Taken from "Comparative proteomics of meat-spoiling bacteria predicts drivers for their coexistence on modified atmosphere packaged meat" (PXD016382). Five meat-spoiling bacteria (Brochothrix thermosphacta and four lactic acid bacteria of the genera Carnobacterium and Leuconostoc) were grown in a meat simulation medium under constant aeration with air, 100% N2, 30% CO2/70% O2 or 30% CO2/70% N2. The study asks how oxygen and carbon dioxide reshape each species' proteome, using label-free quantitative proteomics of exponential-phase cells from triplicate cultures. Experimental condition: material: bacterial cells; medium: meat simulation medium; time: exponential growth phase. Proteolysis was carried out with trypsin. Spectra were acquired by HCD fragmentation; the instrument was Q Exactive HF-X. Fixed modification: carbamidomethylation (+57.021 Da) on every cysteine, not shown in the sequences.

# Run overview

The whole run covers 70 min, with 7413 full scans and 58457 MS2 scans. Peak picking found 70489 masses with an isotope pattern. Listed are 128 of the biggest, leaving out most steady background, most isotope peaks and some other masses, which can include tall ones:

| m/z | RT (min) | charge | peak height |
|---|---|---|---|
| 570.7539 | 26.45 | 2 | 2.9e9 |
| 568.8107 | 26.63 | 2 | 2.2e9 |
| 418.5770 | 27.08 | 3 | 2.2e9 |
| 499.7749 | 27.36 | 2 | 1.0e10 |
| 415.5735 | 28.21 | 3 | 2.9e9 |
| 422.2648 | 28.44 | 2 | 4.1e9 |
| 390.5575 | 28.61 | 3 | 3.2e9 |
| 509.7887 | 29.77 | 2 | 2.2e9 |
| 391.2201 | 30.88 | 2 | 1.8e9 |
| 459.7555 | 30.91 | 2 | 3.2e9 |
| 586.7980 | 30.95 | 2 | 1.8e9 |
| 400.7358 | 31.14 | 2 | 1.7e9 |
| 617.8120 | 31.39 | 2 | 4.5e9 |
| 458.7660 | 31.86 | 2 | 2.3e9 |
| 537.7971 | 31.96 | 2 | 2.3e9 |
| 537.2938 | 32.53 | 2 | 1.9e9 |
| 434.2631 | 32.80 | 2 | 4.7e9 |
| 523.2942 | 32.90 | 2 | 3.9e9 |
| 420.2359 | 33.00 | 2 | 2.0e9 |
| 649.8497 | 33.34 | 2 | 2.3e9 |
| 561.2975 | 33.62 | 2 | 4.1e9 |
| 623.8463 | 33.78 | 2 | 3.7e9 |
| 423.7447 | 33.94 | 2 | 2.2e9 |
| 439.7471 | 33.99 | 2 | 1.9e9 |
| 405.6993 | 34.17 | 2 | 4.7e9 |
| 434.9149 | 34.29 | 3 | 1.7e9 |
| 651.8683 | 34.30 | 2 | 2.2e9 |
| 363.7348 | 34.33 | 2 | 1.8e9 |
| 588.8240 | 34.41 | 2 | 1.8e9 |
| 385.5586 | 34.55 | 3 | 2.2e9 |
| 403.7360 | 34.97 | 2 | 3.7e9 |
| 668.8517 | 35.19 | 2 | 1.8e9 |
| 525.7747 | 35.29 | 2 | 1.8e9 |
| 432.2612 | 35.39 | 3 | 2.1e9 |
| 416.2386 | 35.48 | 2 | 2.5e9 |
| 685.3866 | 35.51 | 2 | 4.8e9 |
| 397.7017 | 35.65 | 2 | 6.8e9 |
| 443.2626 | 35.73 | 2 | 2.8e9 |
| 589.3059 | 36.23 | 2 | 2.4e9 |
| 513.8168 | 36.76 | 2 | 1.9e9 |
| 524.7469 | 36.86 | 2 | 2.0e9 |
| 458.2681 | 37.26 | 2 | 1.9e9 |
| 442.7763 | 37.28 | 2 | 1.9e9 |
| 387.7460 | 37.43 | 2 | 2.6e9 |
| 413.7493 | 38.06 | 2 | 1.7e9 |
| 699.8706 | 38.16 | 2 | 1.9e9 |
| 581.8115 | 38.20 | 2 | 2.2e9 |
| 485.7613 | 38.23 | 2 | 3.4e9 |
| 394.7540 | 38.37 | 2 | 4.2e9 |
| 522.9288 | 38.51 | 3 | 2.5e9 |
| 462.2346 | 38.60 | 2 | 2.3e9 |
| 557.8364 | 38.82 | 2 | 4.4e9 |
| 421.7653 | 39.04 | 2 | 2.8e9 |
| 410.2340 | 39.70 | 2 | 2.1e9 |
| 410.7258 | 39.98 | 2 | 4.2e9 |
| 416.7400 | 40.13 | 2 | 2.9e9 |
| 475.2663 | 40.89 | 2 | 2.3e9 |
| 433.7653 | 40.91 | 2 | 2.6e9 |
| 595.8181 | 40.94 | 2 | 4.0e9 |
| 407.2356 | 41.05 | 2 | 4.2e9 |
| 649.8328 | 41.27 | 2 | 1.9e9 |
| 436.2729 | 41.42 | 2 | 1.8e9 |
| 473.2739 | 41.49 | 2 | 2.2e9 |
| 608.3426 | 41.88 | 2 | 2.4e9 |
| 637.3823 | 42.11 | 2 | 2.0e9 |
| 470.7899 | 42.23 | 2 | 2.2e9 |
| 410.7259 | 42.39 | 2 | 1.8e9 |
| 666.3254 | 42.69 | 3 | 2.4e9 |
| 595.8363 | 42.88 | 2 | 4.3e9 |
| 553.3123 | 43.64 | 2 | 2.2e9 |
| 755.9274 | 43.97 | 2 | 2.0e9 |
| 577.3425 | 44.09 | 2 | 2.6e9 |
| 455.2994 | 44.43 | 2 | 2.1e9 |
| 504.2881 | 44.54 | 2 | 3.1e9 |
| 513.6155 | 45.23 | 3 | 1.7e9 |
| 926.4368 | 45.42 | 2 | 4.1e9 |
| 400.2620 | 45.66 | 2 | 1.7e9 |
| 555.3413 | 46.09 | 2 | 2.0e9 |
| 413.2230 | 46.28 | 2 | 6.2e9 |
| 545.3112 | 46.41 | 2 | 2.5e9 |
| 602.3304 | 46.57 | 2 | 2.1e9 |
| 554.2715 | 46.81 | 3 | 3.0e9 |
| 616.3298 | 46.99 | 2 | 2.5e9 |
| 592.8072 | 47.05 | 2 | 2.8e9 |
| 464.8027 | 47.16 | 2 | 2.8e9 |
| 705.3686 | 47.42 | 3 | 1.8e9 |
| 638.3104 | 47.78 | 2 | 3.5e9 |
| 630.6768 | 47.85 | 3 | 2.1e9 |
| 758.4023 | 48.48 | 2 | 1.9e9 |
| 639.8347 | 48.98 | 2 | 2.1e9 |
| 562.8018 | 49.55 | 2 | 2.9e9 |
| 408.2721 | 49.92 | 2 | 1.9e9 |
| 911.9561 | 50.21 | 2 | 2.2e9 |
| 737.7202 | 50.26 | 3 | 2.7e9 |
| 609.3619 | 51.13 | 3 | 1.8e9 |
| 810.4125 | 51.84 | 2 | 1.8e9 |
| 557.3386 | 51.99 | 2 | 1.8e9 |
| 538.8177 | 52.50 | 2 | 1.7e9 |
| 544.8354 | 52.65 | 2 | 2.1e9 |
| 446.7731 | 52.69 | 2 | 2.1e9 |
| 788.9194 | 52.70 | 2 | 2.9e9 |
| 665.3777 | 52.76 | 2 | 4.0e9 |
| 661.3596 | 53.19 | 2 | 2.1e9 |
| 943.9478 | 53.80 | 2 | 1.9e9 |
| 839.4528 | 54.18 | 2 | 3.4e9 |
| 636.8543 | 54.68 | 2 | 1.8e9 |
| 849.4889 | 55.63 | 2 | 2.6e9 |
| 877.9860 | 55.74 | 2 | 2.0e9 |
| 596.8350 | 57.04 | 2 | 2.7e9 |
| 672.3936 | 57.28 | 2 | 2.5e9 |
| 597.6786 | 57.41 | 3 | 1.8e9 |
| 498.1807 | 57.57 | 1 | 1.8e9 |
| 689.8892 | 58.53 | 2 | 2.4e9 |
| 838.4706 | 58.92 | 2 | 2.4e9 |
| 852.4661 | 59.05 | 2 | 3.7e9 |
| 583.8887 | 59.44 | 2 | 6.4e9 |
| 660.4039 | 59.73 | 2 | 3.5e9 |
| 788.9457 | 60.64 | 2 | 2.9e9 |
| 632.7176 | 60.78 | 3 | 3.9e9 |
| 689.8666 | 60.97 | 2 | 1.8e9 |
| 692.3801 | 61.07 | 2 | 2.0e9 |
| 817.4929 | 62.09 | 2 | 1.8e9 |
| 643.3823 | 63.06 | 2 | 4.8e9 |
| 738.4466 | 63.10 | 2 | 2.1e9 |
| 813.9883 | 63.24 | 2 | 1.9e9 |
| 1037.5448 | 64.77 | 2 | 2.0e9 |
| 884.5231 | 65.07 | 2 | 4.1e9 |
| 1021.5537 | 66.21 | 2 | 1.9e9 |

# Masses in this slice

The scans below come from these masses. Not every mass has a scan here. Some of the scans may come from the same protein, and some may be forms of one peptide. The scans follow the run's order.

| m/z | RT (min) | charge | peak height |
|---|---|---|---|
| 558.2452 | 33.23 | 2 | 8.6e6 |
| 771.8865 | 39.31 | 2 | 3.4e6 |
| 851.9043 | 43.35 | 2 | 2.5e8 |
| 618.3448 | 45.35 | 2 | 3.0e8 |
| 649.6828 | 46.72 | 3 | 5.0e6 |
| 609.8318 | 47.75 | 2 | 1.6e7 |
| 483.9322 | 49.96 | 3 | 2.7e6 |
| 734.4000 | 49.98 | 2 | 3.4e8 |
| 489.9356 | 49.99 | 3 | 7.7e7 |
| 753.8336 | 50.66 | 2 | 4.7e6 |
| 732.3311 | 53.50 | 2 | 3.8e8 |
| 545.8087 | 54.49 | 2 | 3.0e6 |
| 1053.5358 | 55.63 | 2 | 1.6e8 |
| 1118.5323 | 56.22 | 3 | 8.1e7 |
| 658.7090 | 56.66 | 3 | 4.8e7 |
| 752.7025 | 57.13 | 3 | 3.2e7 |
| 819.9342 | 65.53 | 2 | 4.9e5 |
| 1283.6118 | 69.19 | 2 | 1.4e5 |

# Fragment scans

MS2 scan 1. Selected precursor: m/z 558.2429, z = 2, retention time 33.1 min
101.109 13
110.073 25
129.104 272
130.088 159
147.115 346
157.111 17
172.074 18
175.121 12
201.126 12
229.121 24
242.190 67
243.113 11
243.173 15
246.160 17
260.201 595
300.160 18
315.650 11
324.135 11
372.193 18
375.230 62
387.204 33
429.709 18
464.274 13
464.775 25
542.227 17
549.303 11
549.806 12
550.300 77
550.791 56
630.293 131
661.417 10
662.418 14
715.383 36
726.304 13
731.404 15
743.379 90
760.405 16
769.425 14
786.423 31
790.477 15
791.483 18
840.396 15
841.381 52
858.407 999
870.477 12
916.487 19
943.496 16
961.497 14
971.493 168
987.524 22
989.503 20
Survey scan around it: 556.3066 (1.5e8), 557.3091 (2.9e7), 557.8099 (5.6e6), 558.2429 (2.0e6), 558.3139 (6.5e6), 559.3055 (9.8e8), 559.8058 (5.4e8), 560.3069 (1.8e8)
Peak labels: -
Putative peptide: no confident match

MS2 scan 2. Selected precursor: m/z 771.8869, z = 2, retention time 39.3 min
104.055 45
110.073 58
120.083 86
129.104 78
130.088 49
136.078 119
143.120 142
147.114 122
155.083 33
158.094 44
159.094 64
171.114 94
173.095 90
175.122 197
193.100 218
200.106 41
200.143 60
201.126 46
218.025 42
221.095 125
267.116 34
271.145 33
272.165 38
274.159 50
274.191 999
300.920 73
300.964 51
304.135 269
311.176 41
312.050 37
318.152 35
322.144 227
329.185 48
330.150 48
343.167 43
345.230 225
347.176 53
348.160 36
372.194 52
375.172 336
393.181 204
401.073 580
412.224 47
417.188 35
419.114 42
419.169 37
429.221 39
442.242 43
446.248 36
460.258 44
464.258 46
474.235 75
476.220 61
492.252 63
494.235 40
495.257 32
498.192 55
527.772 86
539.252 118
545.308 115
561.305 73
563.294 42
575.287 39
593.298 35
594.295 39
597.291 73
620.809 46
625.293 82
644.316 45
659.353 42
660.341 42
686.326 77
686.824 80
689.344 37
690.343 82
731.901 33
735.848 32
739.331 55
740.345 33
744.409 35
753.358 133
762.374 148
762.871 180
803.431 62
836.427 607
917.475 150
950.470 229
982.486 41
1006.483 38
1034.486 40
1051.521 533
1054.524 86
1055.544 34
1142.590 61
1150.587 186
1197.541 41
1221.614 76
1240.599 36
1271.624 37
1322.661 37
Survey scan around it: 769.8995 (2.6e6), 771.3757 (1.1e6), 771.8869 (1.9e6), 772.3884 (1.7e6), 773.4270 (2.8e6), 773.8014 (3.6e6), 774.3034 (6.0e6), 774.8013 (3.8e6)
Peak labels:
| m/z | ion |
|---|---|
| 147.114 | y1 +K |
| 539.252 | y4 +NS(fo)Y |
| 836.427 | y7 +PTV |
| 950.470 | y8 +N |
| 1051.521 | y9 +T |
| 1150.587 | y10 +V |
| 1221.614 | y11 +A |
| 1322.661 | y12 +T |
| 221.095 | b2 +GY |
| 322.144 | b3 +T |
| 393.181 | b4 +A |
| 492.252 | b5 +V |
| 593.298 | b6 +T |
| 129.104 | y1-H2O |
| 130.088 | y1-NH3 |
| 1034.486 | y9-NH3 |
| 304.135 | b3-H2O |
| 375.172 | b4-H2O |
| 474.235 | b5-H2O |
| 575.287 | b6-H2O |
| 193.100 | a2 |
| 464.258 | a5 |
| 762.871 | precursor-H2O 2+ |
| 272.165 | TAV internal |
| 412.224 | VTNP internal |
| 136.078 | imm. Y |
Putative peptide: GYTAVTNPTVNS(fo)YK
Confidence in the match: medium
From: Glutamine synthetase (glnA, A0A1D2LWE1), if the peptide is right

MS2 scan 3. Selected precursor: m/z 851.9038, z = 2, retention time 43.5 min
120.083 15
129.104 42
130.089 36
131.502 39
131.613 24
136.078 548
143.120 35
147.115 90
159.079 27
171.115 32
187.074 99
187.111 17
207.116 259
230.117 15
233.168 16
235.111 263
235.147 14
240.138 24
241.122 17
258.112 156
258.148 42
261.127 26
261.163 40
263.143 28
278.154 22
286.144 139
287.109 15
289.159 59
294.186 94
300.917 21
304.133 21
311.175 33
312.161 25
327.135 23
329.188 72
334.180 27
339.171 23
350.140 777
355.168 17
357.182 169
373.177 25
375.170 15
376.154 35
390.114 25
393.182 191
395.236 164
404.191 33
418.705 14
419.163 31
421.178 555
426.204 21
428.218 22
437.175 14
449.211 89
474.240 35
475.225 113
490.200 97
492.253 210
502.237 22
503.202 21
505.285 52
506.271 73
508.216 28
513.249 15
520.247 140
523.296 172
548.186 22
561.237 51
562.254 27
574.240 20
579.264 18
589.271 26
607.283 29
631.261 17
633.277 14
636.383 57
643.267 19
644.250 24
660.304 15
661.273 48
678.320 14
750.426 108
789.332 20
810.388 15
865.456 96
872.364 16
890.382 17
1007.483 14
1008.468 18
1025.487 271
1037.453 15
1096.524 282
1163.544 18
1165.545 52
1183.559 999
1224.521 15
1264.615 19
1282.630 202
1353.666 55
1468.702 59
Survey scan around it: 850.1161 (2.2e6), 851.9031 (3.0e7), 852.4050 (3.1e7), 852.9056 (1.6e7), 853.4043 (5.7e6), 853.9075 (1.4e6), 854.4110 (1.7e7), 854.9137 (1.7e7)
Peak labels:
| m/z | ion |
|---|---|
| 147.115 | y1 +K |
| 294.186 | y2 +F |
| 395.236 | y3 +T |
| 523.296 | y4 +Q |
| 636.383 | y5 +I |
| 750.426 | y6 +N |
| 865.456 | y7 +D |
| 1025.487 | y8 +C |
| 513.249 | y8 2+ |
| 1096.524 | y9 +A |
| 1183.559 | y10 +S |
| 1282.630 | y11 +V |
| 1353.666 | y12 +A |
| 1468.702 | y13 +D |
| 235.111 | b2 +YA |
| 350.140 | b3 +D |
| 421.178 | b4 +A |
| 520.247 | b5 +V |
| 607.283 | b6 +S |
| 678.320 | b7 +A |
| 129.104 | y1-H2O |
| 130.089 | y1-NH3 |
| 505.285 | y4-H2O |
| 506.271 | y4-NH3 |
| 1007.483 | y8-H2O |
| 1008.468 | y8-NH3 |
| 1165.545 | y10-H2O |
| 1264.615 | y11-H2O |
| 502.237 | b5-H2O |
| 589.271 | b6-H2O |
| 660.304 | b7-H2O |
| 207.116 | a2 |
| 393.182 | a4 |
| 492.253 | a5 |
| 143.120 | AV-CO internal |
| 159.079 | SA internal |
| 171.115 | AV internal |
| 187.074 | AD internal |
| 187.111 | VS internal |
| 230.117 | QT internal |
| 240.138 | AVS-H2O internal |
| 258.112 | ADA internal |
| 258.148 | AVS internal |
| 286.144 | DAV internal |
| 329.188 | AVSA internal |
| 357.182 | ADAV internal |
| 373.177 | DAVS internal |
| 390.114 | CDN internal |
| 503.202 | CDNI internal |
| 120.083 | imm. F |
| 136.078 | imm. Y |
Putative peptide: YADAVSACDNIQTFK
Confidence in the match: high
From: Glutamine synthetase (glnA, A0A1D2LWE1)

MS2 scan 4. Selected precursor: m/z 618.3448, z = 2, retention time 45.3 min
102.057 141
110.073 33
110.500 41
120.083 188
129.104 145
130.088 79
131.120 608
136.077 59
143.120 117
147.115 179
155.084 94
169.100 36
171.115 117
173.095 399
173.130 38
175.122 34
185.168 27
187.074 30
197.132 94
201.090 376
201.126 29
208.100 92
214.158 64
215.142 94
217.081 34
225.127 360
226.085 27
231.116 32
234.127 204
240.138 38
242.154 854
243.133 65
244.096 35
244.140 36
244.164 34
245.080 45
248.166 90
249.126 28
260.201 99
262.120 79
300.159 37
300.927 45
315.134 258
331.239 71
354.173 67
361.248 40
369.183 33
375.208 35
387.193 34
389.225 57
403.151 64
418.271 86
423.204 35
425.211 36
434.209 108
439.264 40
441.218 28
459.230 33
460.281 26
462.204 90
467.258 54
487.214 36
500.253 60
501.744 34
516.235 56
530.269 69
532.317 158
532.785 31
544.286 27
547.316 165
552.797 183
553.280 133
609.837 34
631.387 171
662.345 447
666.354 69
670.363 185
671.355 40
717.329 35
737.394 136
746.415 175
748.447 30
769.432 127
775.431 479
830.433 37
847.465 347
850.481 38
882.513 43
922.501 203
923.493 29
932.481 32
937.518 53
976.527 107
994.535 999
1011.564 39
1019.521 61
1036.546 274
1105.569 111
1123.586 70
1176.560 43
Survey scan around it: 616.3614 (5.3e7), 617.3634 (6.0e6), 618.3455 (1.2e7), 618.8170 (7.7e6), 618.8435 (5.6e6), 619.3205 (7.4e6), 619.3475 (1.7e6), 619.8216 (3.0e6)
Peak labels:
| m/z | ion |
|---|---|
| 147.115 | y1 +K |
| 260.201 | y2 +I |
| 361.248 | y3 +T |
| 418.271 | y4 +G |
| 532.317 | y5 +N |
| 631.387 | y6 +V |
| 746.415 | y7 +D |
| 847.465 | y8 +T |
| 994.535 | y9 +F |
| 242.154 | b2 +LQ |
| 389.225 | b3 +F |
| 129.104 | y1-H2O |
| 130.088 | y1-NH3 |
| 830.433 | y8-NH3 |
| 976.527 | y9-H2O |
| 1105.569 | y10-NH3 |
| 552.797 | y10-H2O 2+ |
| 225.127 | b2-NH3 |
| 214.158 | a2 |
| 120.083 | imm. F |
Putative peptide: LQFTDVNGTIK
Confidence in the match: high
From: Glutamine synthetase (glnA, A0A1D2LWE1)
Probably co-isolated: AENFIDSEALK/2 at m/z 618.82, with b2 201.090, b3 315.134, y3 331.239, y4 460.281, b4 462.204, y5 547.316, y6 662.345, y7 775.431, y8 922.501, y9 1036.546

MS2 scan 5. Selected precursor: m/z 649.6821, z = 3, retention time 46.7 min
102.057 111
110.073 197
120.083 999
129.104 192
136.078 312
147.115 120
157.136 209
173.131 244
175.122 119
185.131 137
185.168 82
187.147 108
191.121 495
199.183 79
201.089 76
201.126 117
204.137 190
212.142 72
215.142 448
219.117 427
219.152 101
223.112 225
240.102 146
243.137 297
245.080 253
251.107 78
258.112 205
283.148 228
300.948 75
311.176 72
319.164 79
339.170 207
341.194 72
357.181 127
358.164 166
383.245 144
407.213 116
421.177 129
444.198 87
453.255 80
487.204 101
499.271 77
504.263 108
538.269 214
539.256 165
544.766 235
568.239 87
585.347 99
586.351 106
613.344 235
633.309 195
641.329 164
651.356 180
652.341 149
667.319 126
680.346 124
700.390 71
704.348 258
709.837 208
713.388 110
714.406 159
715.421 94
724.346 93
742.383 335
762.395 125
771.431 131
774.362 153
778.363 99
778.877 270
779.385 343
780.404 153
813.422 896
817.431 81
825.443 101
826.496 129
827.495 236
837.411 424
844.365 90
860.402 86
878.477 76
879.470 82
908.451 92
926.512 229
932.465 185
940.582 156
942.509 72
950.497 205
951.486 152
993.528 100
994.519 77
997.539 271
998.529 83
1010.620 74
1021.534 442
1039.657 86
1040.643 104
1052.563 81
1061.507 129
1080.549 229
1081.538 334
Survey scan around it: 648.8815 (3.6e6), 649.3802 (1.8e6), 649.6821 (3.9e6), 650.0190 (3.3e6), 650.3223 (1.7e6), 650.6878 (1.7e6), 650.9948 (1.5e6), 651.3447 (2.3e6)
Peak labels:
| m/z | ion |
|---|---|
| 147.115 | y1 +K |
| 383.245 | y3 +HV |
| 613.344 | y5 +TE |
| 742.383 | y6 +E |
| 813.422 | y7 +A |
| 407.213 | y7 2+ |
| 926.512 | y8 +I |
| 997.539 | y9 +A |
| 499.271 | y9 2+ |
| 251.107 | b2 +SY |
| 837.411 | b7 |
| 950.497 | b8 +L |
| 1021.534 | b9 +A |
| 129.104 | y1-H2O |
| 223.112 | a2 |
| 358.164 | EDL internal |
| 102.057 | imm. E |
| 110.073 | imm. H |
| 136.078 | imm. Y |
Putative peptide: SYTKEDLLAIAETEHVK
Confidence in the match: high
From: Glutamine synthetase (glnA, A0A1D2LWE1)

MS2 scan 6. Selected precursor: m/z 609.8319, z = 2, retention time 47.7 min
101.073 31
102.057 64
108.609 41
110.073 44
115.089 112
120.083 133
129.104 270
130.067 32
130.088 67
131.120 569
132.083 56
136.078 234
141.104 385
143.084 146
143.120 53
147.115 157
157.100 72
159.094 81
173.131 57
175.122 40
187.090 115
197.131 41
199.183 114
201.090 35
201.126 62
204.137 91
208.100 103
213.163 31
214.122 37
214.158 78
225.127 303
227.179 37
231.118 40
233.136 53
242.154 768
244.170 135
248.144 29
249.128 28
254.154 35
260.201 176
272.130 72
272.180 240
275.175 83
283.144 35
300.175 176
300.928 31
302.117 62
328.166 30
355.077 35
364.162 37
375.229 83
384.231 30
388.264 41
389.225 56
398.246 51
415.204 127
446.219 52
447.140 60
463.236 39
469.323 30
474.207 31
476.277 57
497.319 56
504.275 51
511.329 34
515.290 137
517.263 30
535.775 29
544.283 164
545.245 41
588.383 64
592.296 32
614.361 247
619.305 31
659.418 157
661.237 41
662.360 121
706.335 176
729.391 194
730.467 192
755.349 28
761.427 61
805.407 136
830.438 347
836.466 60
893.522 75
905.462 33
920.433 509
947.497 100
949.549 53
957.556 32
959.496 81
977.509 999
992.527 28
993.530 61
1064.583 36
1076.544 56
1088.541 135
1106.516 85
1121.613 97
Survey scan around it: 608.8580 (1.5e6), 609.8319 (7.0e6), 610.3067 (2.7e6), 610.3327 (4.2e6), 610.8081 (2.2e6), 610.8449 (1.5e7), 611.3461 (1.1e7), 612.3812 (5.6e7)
Relative to scan 4, this peptide measures about 17.03 Da lighter. Shared peaks include scan 4's b2, b3, y1 and y2. Shifted by that mass: scan 4's y5 to 515.290, y6 to 614.361, y7 to 729.391, y8 to 830.438, y9 to 977.509.
Peak labels:
| m/z | ion |
|---|---|
| 147.115 | y1 +K |
| 260.201 | y2 +I |
| 515.290 | y5 +N(-nh3)GT |
| 614.361 | y6 +V |
| 729.391 | y7 +D |
| 830.438 | y8 +T |
| 977.509 | y9 +F |
| 242.154 | b2 +LQ |
| 389.225 | b3 +F |
| 129.104 | y1-H2O |
| 130.088 | y1-NH3 |
| 959.496 | y9-H2O |
| 1088.541 | y10-NH3 |
| 544.283 | y10-H2O 2+ |
| 225.127 | b2-NH3 |
| 214.158 | a2 |
| 101.073 | imm. Q |
| 120.083 | imm. F |
Putative peptide: LQFTDVN(-nh3)GTIK
Confidence in the match: medium
From: Glutamine synthetase (glnA, A0A1D2LWE1), if the peptide is right

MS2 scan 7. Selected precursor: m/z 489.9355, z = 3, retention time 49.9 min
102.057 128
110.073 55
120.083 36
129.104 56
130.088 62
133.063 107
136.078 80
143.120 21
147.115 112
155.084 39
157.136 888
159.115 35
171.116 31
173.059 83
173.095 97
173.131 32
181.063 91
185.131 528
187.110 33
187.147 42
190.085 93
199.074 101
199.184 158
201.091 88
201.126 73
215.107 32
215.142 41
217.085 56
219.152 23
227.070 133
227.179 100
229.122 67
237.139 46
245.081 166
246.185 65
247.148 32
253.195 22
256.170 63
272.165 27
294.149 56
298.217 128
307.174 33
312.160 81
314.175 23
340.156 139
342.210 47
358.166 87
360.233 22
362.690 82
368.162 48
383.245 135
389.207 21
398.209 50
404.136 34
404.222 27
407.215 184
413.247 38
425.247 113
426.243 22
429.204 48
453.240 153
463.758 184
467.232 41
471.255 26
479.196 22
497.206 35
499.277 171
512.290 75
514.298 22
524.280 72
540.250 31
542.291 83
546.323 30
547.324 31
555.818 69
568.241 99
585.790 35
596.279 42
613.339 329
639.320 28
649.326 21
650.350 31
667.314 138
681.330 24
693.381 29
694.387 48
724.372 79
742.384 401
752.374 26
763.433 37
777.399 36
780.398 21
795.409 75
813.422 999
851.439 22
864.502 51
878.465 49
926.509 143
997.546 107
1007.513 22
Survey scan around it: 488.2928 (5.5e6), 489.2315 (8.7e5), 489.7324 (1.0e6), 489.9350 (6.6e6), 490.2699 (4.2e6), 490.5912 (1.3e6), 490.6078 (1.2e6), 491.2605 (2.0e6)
Relative to scan 5, this peptide measures about 479.24 Da lighter. Shared peaks include scan 5's y3, y5, y6, y7, y7 2+, y8, y9 and y9 2+. Shifted by that mass: scan 5's b7 to 358.166 (b3 here), b8 to 471.255 (b4 here), b9 to 542.291 (b5 here).
Peak labels:
| m/z | ion |
|---|---|
| 147.115 | y1 +K |
| 246.185 | y2 +V |
| 383.245 | y3 +H |
| 512.290 | y4 +E |
| 613.339 | y5 +T |
| 307.174 | y5 2+ |
| 742.384 | y6 +E |
| 813.422 | y7 +A |
| 407.215 | y7 2+ |
| 926.509 | y8 +I |
| 463.758 | y8 2+ |
| 997.546 | y9 +A |
| 499.277 | y9 2+ |
| 555.818 | y10 2+ +L |
| 245.081 | b2 +ED |
| 358.166 | b3 +L |
| 471.255 | b4 +L |
| 542.291 | b5 +A |
| 129.104 | y1-H2O |
| 130.088 | y1-NH3 |
| 724.372 | y6-H2O |
| 362.690 | y6-H2O 2+ |
| 795.409 | y7-H2O |
| 398.209 | y7-H2O 2+ |
| 227.070 | b2-H2O |
| 340.156 | b3-H2O |
| 453.240 | b4-H2O |
| 524.280 | b5-H2O |
| 102.057 | a1 |
| 217.085 | a2 |
| 514.298 | a5 |
| 157.136 | LA-CO internal |
| 173.095 | AE-CO internal |
| 185.131 | LA internal |
| 199.184 | LL-CO internal |
| 201.091 | AE internal |
| 201.126 | DL-CO internal |
| 227.179 | LL internal |
| 229.122 | DL internal |
| 237.139 | HV internal |
| 256.170 | AIA internal |
| 298.217 | LLA internal |
| 314.175 | IAE internal |
| 342.210 | DLL internal |
| 368.162 | TEH internal |
| 413.247 | DLLA internal |
| 467.232 | TEHV internal |
| 497.206 | ETEH internal |
| 110.073 | imm. H |
Putative peptide: EDLLAIAETEHVK
Confidence in the match: high
From: Glutamine synthetase (glnA, A0A1D2LWE1)

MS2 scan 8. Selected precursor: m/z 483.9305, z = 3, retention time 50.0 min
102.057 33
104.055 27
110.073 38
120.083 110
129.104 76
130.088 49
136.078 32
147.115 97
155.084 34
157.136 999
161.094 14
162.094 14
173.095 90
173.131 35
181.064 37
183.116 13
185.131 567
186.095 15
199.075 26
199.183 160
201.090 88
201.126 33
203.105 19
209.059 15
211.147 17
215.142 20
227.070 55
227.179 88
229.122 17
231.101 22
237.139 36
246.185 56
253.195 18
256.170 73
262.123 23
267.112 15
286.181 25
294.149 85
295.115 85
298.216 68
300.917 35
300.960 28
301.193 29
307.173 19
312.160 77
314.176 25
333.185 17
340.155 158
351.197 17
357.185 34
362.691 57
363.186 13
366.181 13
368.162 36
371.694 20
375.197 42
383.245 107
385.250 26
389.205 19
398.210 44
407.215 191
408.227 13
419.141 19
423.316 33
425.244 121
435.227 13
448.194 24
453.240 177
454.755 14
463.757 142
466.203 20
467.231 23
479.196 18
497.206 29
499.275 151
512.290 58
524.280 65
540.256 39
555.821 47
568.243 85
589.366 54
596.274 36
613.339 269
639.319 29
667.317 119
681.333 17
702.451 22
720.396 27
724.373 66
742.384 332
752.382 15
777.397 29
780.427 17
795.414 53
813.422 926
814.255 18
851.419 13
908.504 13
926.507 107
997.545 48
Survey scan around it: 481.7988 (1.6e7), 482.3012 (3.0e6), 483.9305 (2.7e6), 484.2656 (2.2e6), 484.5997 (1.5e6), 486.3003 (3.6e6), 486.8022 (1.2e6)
Compared with scan 7, the neutral mass is about 18.02 Da lighter. Shared peaks include scan 7's y6, y7, y7 2+, y8, y8 2+, y9, y9 2+ and y10 2+. Moved by the same mass: that scan's b2 to 227.070, b3 to 340.155, b4 to 453.240, b5 to 524.280.
Peak labels:
| m/z | ion |
|---|---|
| 147.115 | y1 +K |
| 246.185 | y2 +V |
| 383.245 | y3 +H |
| 512.290 | y4 +E |
| 613.339 | y5 +T |
| 307.173 | y5 2+ |
| 742.384 | y6 +E |
| 371.694 | y6 2+ |
| 813.422 | y7 +A |
| 407.215 | y7 2+ |
| 926.507 | y8 +I |
| 463.757 | y8 2+ |
| 997.545 | y9 +A |
| 499.275 | y9 2+ |
| 555.821 | y10 2+ +L |
| 227.070 | b2 +(pyro)-ED |
| 340.155 | b3 +L |
| 453.240 | b4 +L |
| 524.280 | b5 +A |
| 129.104 | y1-H2O |
| 130.088 | y1-NH3 |
| 724.373 | y6-H2O |
| 362.691 | y6-H2O 2+ |
| 363.186 | y6-NH3 2+ |
| 795.414 | y7-H2O |
| 398.210 | y7-H2O 2+ |
| 908.504 | y8-H2O |
| 454.755 | y8-H2O 2+ |
| 209.059 | b2-H2O |
| 435.227 | b4-H2O |
| 199.075 | a2 |
| 312.160 | a3 |
| 425.244 | a4 |
| 157.136 | LA-CO internal |
| 173.095 | AE-CO internal |
| 185.131 | LA internal |
| 199.183 | LL-CO internal |
| 201.090 | AE internal |
| 201.126 | DL-CO internal |
| 203.105 | ET-CO internal |
| 227.179 | LL internal |
| 229.122 | DL internal |
| 231.101 | ET internal |
| 237.139 | HV internal |
| 256.170 | AIA internal |
| 267.112 | EH internal |
| 298.216 | LLA internal |
| 314.176 | IAE internal |
| 366.181 | EHV internal |
| 368.162 | TEH internal |
| 467.231 | TEHV internal |
| 497.206 | ETEH internal |
| 102.057 | imm. E |
| 110.073 | imm. H |
Putative peptide: (pyro)-EDLLAIAETEHVK
Confidence in the match: medium
From: Glutamine synthetase (glnA, A0A1D2LWE1), if the peptide is right

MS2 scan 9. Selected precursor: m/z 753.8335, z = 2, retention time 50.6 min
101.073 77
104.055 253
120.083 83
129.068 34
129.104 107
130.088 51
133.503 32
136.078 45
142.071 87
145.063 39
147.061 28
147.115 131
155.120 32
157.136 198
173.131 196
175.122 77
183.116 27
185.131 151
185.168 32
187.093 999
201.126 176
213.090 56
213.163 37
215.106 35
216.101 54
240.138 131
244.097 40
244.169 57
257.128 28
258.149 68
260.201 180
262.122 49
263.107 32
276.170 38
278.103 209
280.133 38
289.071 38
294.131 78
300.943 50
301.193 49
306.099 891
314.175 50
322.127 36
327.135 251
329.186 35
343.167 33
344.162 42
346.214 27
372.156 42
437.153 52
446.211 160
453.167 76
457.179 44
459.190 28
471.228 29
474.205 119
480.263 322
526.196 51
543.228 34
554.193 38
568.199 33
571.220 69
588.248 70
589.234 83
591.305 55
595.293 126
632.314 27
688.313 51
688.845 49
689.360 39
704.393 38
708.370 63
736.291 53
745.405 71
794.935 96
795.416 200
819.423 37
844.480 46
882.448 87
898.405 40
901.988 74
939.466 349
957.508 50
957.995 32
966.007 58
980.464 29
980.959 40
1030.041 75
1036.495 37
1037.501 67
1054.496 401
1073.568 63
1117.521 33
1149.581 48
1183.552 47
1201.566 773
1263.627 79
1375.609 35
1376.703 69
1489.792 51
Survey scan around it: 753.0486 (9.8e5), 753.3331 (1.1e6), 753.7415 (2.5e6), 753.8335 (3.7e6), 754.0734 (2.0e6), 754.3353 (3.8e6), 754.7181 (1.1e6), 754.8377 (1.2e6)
Peak labels: -
Putative peptide: unassigned

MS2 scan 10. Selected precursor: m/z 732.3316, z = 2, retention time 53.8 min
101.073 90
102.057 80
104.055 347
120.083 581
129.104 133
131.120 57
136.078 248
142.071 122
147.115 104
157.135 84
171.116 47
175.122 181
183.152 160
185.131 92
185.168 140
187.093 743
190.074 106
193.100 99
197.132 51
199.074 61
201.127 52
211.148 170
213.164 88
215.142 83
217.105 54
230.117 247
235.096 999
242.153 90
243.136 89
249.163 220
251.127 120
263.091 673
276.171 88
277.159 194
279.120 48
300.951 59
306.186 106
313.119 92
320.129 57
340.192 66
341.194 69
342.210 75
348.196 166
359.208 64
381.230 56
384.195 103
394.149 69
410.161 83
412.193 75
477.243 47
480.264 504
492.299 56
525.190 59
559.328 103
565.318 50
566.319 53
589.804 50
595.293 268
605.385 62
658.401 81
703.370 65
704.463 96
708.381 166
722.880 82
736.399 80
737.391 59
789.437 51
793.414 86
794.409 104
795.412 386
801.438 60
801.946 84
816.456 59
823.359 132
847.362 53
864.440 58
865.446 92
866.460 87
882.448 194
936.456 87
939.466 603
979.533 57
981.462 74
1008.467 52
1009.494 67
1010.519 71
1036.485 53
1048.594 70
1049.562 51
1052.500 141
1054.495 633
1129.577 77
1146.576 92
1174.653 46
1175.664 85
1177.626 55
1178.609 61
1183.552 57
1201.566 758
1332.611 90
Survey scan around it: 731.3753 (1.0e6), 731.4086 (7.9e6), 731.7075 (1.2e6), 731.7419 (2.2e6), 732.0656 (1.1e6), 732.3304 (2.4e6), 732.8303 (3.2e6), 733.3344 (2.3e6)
Peak labels:
| m/z | ion |
|---|---|
| 175.122 | y1 +R |
| 276.171 | y2 +T |
| 480.264 | y4 +GF |
| 595.293 | y5 +D |
| 708.381 | y6 +I |
| 795.412 | y7 +S |
| 882.448 | y8 +S |
| 939.466 | y9 +G |
| 1054.495 | y10 +D |
| 1201.566 | y11 +F |
| 1332.611 | y12 +M |
| 263.091 | b2 +MM |
| 410.161 | b3 +F |
| 525.190 | b4 +D |
| 864.440 | y8-H2O |
| 1036.485 | y10-H2O |
| 1183.552 | y11-H2O |
| 235.096 | a2 |
| 201.127 | SI internal |
| 251.127 | MF-CO internal |
| 279.120 | MF internal |
| 320.129 | FDG internal |
| 394.149 | MFD internal |
| 104.055 | imm. M |
| 120.083 | imm. F |
Putative peptide: MMFDGSSIDGFTR
Confidence in the match: high
From: Glutamine synthetase (glnA, A0A1D2LWE1)
Probably co-isolated: LHLQLVSEQPLICMQQEK/3 at m/z 732.06, with y1 147.115, b4 492.299, b5 605.385, y6 823.359, b9 1048.594, y9 1146.576

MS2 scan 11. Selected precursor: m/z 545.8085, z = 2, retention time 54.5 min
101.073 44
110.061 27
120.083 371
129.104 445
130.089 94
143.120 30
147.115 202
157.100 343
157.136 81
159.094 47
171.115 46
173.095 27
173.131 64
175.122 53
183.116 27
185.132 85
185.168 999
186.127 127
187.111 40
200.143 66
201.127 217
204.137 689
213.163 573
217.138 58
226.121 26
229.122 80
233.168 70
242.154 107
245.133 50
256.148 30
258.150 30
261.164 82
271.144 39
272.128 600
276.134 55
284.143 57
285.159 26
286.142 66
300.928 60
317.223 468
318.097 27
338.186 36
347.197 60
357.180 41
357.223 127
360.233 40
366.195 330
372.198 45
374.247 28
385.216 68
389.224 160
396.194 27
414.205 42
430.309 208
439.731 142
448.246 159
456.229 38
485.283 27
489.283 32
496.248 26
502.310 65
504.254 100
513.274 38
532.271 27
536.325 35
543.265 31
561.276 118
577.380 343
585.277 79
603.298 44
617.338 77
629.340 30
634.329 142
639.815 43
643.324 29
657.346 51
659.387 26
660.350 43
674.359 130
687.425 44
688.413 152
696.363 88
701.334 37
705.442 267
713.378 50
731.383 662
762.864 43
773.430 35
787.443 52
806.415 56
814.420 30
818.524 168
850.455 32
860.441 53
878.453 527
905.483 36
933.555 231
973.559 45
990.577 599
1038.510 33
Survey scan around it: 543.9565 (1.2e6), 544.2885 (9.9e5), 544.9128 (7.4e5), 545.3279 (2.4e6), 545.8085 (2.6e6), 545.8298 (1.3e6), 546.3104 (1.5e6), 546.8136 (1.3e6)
Peak labels:
| m/z | ion |
|---|---|
| 147.115 | y1 +K |
| 347.197 | y3 +AE |
| 448.246 | y4 +T |
| 634.329 | y5 +W |
| 731.383 | y6 +P |
| 366.195 | y6 2+ |
| 878.453 | y7 +F |
| 439.731 | y7 2+ |
| 213.163 | b2 +VI |
| 360.233 | b3 +F |
| 129.104 | y1-H2O |
| 130.089 | y1-NH3 |
| 258.150 | y2-H2O |
| 713.378 | y6-H2O |
| 860.441 | y7-H2O |
| 185.168 | a2 |
| 456.229 | PWTA internal |
| 585.277 | PWTAE internal |
| 120.083 | imm. F |
| 159.094 | imm. W |
Putative peptide: VIFPWTAEK
Confidence in the match: high
From: Glutamine synthetase (glnA, A0A1D2LWE1)

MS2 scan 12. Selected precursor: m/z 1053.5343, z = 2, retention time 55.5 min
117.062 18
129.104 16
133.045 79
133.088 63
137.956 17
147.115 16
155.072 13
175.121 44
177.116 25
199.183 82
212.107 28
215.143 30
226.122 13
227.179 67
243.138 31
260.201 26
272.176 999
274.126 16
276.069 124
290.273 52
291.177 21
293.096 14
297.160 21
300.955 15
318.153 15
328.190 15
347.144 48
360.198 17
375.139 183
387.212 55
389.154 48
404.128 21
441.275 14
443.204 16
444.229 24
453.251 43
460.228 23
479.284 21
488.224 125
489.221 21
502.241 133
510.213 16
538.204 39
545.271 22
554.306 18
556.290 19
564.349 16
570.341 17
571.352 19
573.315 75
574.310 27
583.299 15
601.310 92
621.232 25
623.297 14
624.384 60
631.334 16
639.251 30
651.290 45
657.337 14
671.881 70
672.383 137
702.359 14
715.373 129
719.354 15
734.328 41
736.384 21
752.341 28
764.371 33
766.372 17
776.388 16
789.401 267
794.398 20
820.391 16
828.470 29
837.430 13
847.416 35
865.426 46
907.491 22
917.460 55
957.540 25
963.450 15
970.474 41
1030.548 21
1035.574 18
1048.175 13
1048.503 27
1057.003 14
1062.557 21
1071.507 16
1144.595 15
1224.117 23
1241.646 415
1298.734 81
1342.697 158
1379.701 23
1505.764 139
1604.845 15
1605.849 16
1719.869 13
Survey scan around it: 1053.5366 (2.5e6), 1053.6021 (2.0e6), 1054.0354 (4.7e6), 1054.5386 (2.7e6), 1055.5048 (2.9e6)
Peak labels:
| m/z | ion |
|---|---|
| 175.121 | y1 +R |
| 272.176 | y2 +P |
| 444.229 | y4 +GD |
| 545.271 | y5 +T |
| 789.401 | y7 +PF |
| 917.460 | y8 +Q |
| 1030.548 | y9 +L |
| 1144.595 | y10 +N |
| 1241.646 | y11 +P |
| 1342.697 | y12 +T |
| 1505.764 | y13 +Y |
| 1604.845 | y14 +V |
| 227.179 | b2 +LI |
| 387.212 | b3 +C |
| 502.241 | b4 +D |
| 601.310 | b5 +V |
| 764.371 | b6 +Y |
| 865.426 | b7 +T |
| 1719.869 | b15 |
| 794.398 | y14-NH3 2+ |
| 583.299 | b5-H2O |
| 847.416 | b7-H2O |
| 199.183 | a2 |
| 573.315 | a5 |
| 736.384 | a6 |
| 837.430 | a7 |
| 212.107 | PN internal |
| 226.122 | QP internal |
| 274.126 | IC internal |
| 276.069 | CD internal |
| 375.139 | CDV internal |
| 389.154 | ICD internal |
| 453.251 | PNLQ internal |
| 488.224 | ICDV internal |
| 538.204 | CDVY internal |
| 133.045 | imm. C(cam) |
| 1605.849 | y14 isotope |
Putative peptide: LICDVYTPNLQPFTGDPR
Confidence in the match: high
From: Glutamine synthetase (glnA, A0A1D2LWE1)

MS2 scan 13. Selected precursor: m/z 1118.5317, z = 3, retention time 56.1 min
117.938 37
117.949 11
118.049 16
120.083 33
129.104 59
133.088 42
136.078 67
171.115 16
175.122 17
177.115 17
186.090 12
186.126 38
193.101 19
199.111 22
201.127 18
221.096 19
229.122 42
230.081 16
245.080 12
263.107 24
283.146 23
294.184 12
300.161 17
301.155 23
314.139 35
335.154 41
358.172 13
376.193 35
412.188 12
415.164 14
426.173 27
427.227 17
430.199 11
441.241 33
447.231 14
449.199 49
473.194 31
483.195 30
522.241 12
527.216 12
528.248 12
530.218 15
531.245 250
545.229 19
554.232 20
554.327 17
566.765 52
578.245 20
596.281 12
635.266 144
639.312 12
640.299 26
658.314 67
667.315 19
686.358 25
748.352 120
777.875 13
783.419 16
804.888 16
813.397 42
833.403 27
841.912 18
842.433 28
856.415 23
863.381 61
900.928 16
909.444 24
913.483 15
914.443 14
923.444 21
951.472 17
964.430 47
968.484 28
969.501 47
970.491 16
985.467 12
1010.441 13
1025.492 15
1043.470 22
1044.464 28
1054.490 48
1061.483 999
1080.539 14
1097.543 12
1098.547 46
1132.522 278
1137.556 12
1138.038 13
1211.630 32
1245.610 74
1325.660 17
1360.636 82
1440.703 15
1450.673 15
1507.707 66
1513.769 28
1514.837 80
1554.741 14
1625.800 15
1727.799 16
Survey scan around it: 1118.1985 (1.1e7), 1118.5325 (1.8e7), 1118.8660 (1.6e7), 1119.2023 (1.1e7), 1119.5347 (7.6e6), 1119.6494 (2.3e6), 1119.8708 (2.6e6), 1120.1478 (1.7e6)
Peak labels:
| m/z | ion |
|---|---|
| 175.122 | y1 +R |
| 335.154 | y2 +C |
| 449.199 | y3 +N |
| 578.245 | y4 +E |
| 635.266 | y5 +G |
| 748.352 | y6 +L |
| 863.381 | y7 +D |
| 964.430 | y8 +T |
| 1061.483 | y9 +P |
| 531.245 | y9 2+ |
| 1132.522 | y10 +A |
| 566.765 | y10 2+ |
| 1245.610 | y11 +L |
| 1360.636 | y12 +D |
| 1507.707 | y13 +F |
| 1727.799 | y15 +GY |
| 229.122 | b2 +LD |
| 473.194 | b4 +EN(deam) |
| 530.218 | b5 +G |
| 658.314 | b6 +K |
| 856.415 | b8 +PT |
| 969.501 | b9 +L |
| 1098.547 | b10 +E |
| 1211.630 | b11 +L |
| 1440.703 | b13 +ND |
| 1554.741 | b14 +N |
| 777.875 | b14 2+ |
| 1625.800 | b15 +A |
| 813.397 | b15 2+ |
| 841.912 | b16 2+ +G |
| 923.444 | b17 2+ +Y |
| 1054.490 | b19 2+ +FD |
| 1043.470 | y9-H2O |
| 1044.464 | y9-NH3 |
| 522.241 | y9-H2O 2+ |
| 640.299 | b6-H2O |
| 1080.539 | b10-H2O |
| 804.888 | b15-NH3 2+ |
| 833.403 | b16-NH3 2+ |
| 914.443 | b17-H2O 2+ |
| 1137.556 | b21-H2O 2+ |
| 1138.038 | b21-NH3 2+ |
| 201.127 | a2 |
| 171.115 | LG internal |
| 186.090 | NA internal |
| 186.126 | GK internal |
| 193.101 | GY-CO internal |
| 199.111 | PT internal |
| 221.096 | GY internal |
| 230.081 | ND internal |
| 245.080 | DE internal |
| 263.107 | FD internal |
| 300.161 | DLA internal |
| 301.155 | N(deam)GK internal |
| 314.139 | PTD internal |
| 376.193 | FDL internal |
| 415.164 | NDNA internal |
| 426.173 | YFD internal |
| 427.227 | PTDL internal |
| 430.199 | EN(deam)GK internal |
| 441.241 | PTLE internal |
| 447.231 | FDLA internal |
| 483.195 | GYFD internal |
| 554.327 | PTLEL internal |
| 120.083 | imm. F |
| 136.078 | imm. Y |
Putative peptide: LDEN(deam)GKPTLELNDNAGYFDLAPTDLGENCR picked at isotope +1
Confidence in the match: fairly high
From: Glutamine synthetase (glnA, A0A1D2LWE1)

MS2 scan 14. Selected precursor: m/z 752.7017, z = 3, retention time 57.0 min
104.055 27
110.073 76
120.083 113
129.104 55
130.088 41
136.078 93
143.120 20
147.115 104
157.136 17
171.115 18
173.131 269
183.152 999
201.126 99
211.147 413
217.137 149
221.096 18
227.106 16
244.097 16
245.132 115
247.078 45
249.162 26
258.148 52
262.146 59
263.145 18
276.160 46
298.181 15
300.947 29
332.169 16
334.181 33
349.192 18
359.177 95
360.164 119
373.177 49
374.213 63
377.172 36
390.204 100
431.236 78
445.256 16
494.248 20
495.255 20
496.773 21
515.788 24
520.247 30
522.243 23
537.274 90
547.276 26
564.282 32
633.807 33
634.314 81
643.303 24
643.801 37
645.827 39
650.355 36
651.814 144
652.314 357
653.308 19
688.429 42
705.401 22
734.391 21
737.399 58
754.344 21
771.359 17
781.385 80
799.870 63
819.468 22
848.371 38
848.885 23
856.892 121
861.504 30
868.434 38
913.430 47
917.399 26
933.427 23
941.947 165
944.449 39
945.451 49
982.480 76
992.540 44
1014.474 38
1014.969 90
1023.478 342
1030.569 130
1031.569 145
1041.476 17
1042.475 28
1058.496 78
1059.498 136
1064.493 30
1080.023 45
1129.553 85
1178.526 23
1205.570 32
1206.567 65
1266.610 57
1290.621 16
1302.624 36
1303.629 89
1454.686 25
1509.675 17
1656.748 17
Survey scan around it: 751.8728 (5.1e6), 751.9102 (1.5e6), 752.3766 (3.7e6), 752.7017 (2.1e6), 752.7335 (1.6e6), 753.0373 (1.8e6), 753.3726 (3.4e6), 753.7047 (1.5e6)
Peak labels:
| m/z | ion |
|---|---|
| 147.115 | y1 +K |
| 276.160 | y2 +E |
| 390.204 | y3 +N |
| 537.274 | y4 +F |
| 650.355 | y5 +L |
| 737.399 | y6 +S |
| 868.434 | y7 +M |
| 982.480 | y8 +N |
| 1129.553 | y9 +F |
| 1266.610 | y10 +H |
| 633.807 | y10 2+ |
| 1454.686 | y12 +GM |
| 771.359 | y13 2+ +S |
| 799.870 | y14 2+ +G |
| 856.892 | y15 2+ +N |
| 913.430 | y16 2+ +I |
| 941.947 | y17 2+ +G |
| 1023.478 | y18 2+ +Y |
| 1080.023 | y19 2+ +I |
| 211.147 | b2 +PI |
| 374.213 | b3 +Y |
| 431.236 | b4 +G |
| 564.282 | b11 2+ |
| 129.104 | y1-H2O |
| 130.088 | y1-NH3 |
| 258.148 | y2-H2O |
| 373.177 | y3-NH3 |
| 520.247 | y4-NH3 |
| 848.371 | y15-NH3 2+ |
| 933.427 | y17-NH3 2+ |
| 1014.474 | y18-H2O 2+ |
| 1014.969 | y18-NH3 2+ |
| 183.152 | a2 |
| 143.120 | GI-CO internal |
| 171.115 | GI internal |
| 173.131 | SL-CO internal |
| 201.126 | SL internal |
| 221.096 | YG internal |
| 244.097 | NE internal |
| 332.169 | MSL internal |
| 334.181 | IYG internal |
| 104.055 | imm. M |
| 110.073 | imm. H |
| 120.083 | imm. F |
| 136.078 | imm. Y |
Putative peptide: PIYGINGSGMHFNMSLFNEK
Confidence in the match: high
From: Glutamine synthetase (glnA, A0A1D2LWE1)

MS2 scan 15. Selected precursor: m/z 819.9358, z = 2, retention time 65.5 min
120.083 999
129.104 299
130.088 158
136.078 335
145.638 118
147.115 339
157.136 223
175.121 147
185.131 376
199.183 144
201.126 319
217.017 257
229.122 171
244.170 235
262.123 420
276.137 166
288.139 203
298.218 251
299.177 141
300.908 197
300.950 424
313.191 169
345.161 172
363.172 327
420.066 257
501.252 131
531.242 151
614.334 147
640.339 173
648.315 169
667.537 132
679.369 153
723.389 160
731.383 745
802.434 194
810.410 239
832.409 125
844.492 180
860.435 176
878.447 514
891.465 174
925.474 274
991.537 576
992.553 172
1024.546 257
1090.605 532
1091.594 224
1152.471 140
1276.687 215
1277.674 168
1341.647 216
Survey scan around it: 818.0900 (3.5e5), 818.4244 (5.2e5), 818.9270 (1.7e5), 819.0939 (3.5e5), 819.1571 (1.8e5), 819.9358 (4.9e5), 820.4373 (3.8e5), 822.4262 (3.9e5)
Against scan 11, the neutral mass is about 548.25 Da heavier. The peaks in common include scan 11's y1, y6 and y7.
Peak labels:
| m/z | ion |
|---|---|
| 147.115 | y1 +K |
| 731.383 | y6 |
| 878.447 | y7 +F |
| 991.537 | y8 +I |
| 1090.605 | y9 +V |
| 1276.687 | y10 +W |
| 262.123 | b2 +FN |
| 363.172 | b3 +T |
| 648.315 | b5 +WV |
| 129.104 | y1-H2O |
| 130.088 | y1-NH3 |
| 860.435 | y7-H2O |
| 345.161 | b3-H2O |
| 531.242 | b4-H2O |
| 288.139 | TW internal |
| 501.252 | NTWV internal |
| 120.083 | imm. F |
Putative peptide: FNTWVIFPWTAEK
Confidence in the match: high
From: Glutamine synthetase (glnA, A0A1D2LWE1)

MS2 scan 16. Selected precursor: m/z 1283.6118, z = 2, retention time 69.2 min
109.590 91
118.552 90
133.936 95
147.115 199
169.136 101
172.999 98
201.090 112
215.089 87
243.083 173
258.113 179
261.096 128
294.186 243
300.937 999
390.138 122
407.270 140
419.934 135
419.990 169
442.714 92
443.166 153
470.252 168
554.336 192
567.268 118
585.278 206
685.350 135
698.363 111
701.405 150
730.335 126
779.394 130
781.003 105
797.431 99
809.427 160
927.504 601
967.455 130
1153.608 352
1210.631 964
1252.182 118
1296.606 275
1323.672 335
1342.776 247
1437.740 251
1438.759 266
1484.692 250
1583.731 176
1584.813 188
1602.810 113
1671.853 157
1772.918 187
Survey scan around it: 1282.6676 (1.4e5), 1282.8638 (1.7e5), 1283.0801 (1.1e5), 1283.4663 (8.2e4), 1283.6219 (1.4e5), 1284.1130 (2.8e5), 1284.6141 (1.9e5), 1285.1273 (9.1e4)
Peak labels:
| m/z | ion |
|---|---|
| 147.115 | y1 +K |
| 294.186 | y2 +F |
| 407.270 | y3 +L |
| 554.336 | y4 +F |
| 701.405 | y5 +F |
| 927.504 | y7 +PE |
| 1153.608 | y9 +PE |
| 1210.631 | y10 +G |
| 1323.672 | y11 +L |
| 1437.740 | y12 +N |
| 1584.813 | y13 +F |
| 1671.853 | y14 +S |
| 1772.918 | y15 +T |
| 261.096 | b2 +EM |
| 390.138 | b3 +E |
| 243.083 | b2-H2O |
| 443.166 | b4-H2O |
| 201.090 | EA internal |
| 258.113 | AEG internal |
Putative peptide: EMEAEGFTSFNLGPEPEFFLFK
Confidence in the match: high
From: Glutamine synthetase (glnA, A0A1D2LWE1)

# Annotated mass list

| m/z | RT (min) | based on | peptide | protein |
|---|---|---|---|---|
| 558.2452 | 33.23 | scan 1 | not assigned | - |
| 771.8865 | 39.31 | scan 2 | GYTAVTNPTVNS(fo)YK (uncertain) | glnA, if the peptide is right |
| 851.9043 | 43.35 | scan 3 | YADAVSACDNIQTFK | glnA |
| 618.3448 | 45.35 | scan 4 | LQFTDVNGTIK | glnA |
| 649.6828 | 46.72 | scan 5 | SYTKEDLLAIAETEHVK | glnA |
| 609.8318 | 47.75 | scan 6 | LQFTDVN(-nh3)GTIK (uncertain) | glnA, if the peptide is right |
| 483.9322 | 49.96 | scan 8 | (pyro)-EDLLAIAETEHVK (uncertain) | glnA, if the peptide is right |
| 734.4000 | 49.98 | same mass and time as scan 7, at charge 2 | EDLLAIAETEHVK | glnA |
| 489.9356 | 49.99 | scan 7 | EDLLAIAETEHVK | glnA |
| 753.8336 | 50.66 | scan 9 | not assigned | - |
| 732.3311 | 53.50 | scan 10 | MMFDGSSIDGFTR | glnA |
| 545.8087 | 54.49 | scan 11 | VIFPWTAEK | glnA |
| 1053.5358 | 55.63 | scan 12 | LICDVYTPNLQPFTGDPR | glnA |
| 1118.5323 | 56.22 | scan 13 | LDEN(deam)GKPTLELNDNAGYFDLAPTDLGENCR picked at isotope +1 | glnA |
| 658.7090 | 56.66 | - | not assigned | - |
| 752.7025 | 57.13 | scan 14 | PIYGINGSGMHFNMSLFNEK | glnA |
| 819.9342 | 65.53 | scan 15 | FNTWVIFPWTAEK | glnA |
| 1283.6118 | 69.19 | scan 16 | EMEAEGFTSFNLGPEPEFFLFK | glnA |

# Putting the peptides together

- Scans 3, 4, 5, 7, 10, 11, 12, 13, 14, 15 and 16: 11 peptides of Glutamine synthetase (glnA, A0A1D2LWE1). These scans cover residues 2-18, 22-32, 49-61, 73-85, 91-108, 117-168, 200-214 and 234-253 of its 443 residues. Scans 2, 6 and 8 may belong here too.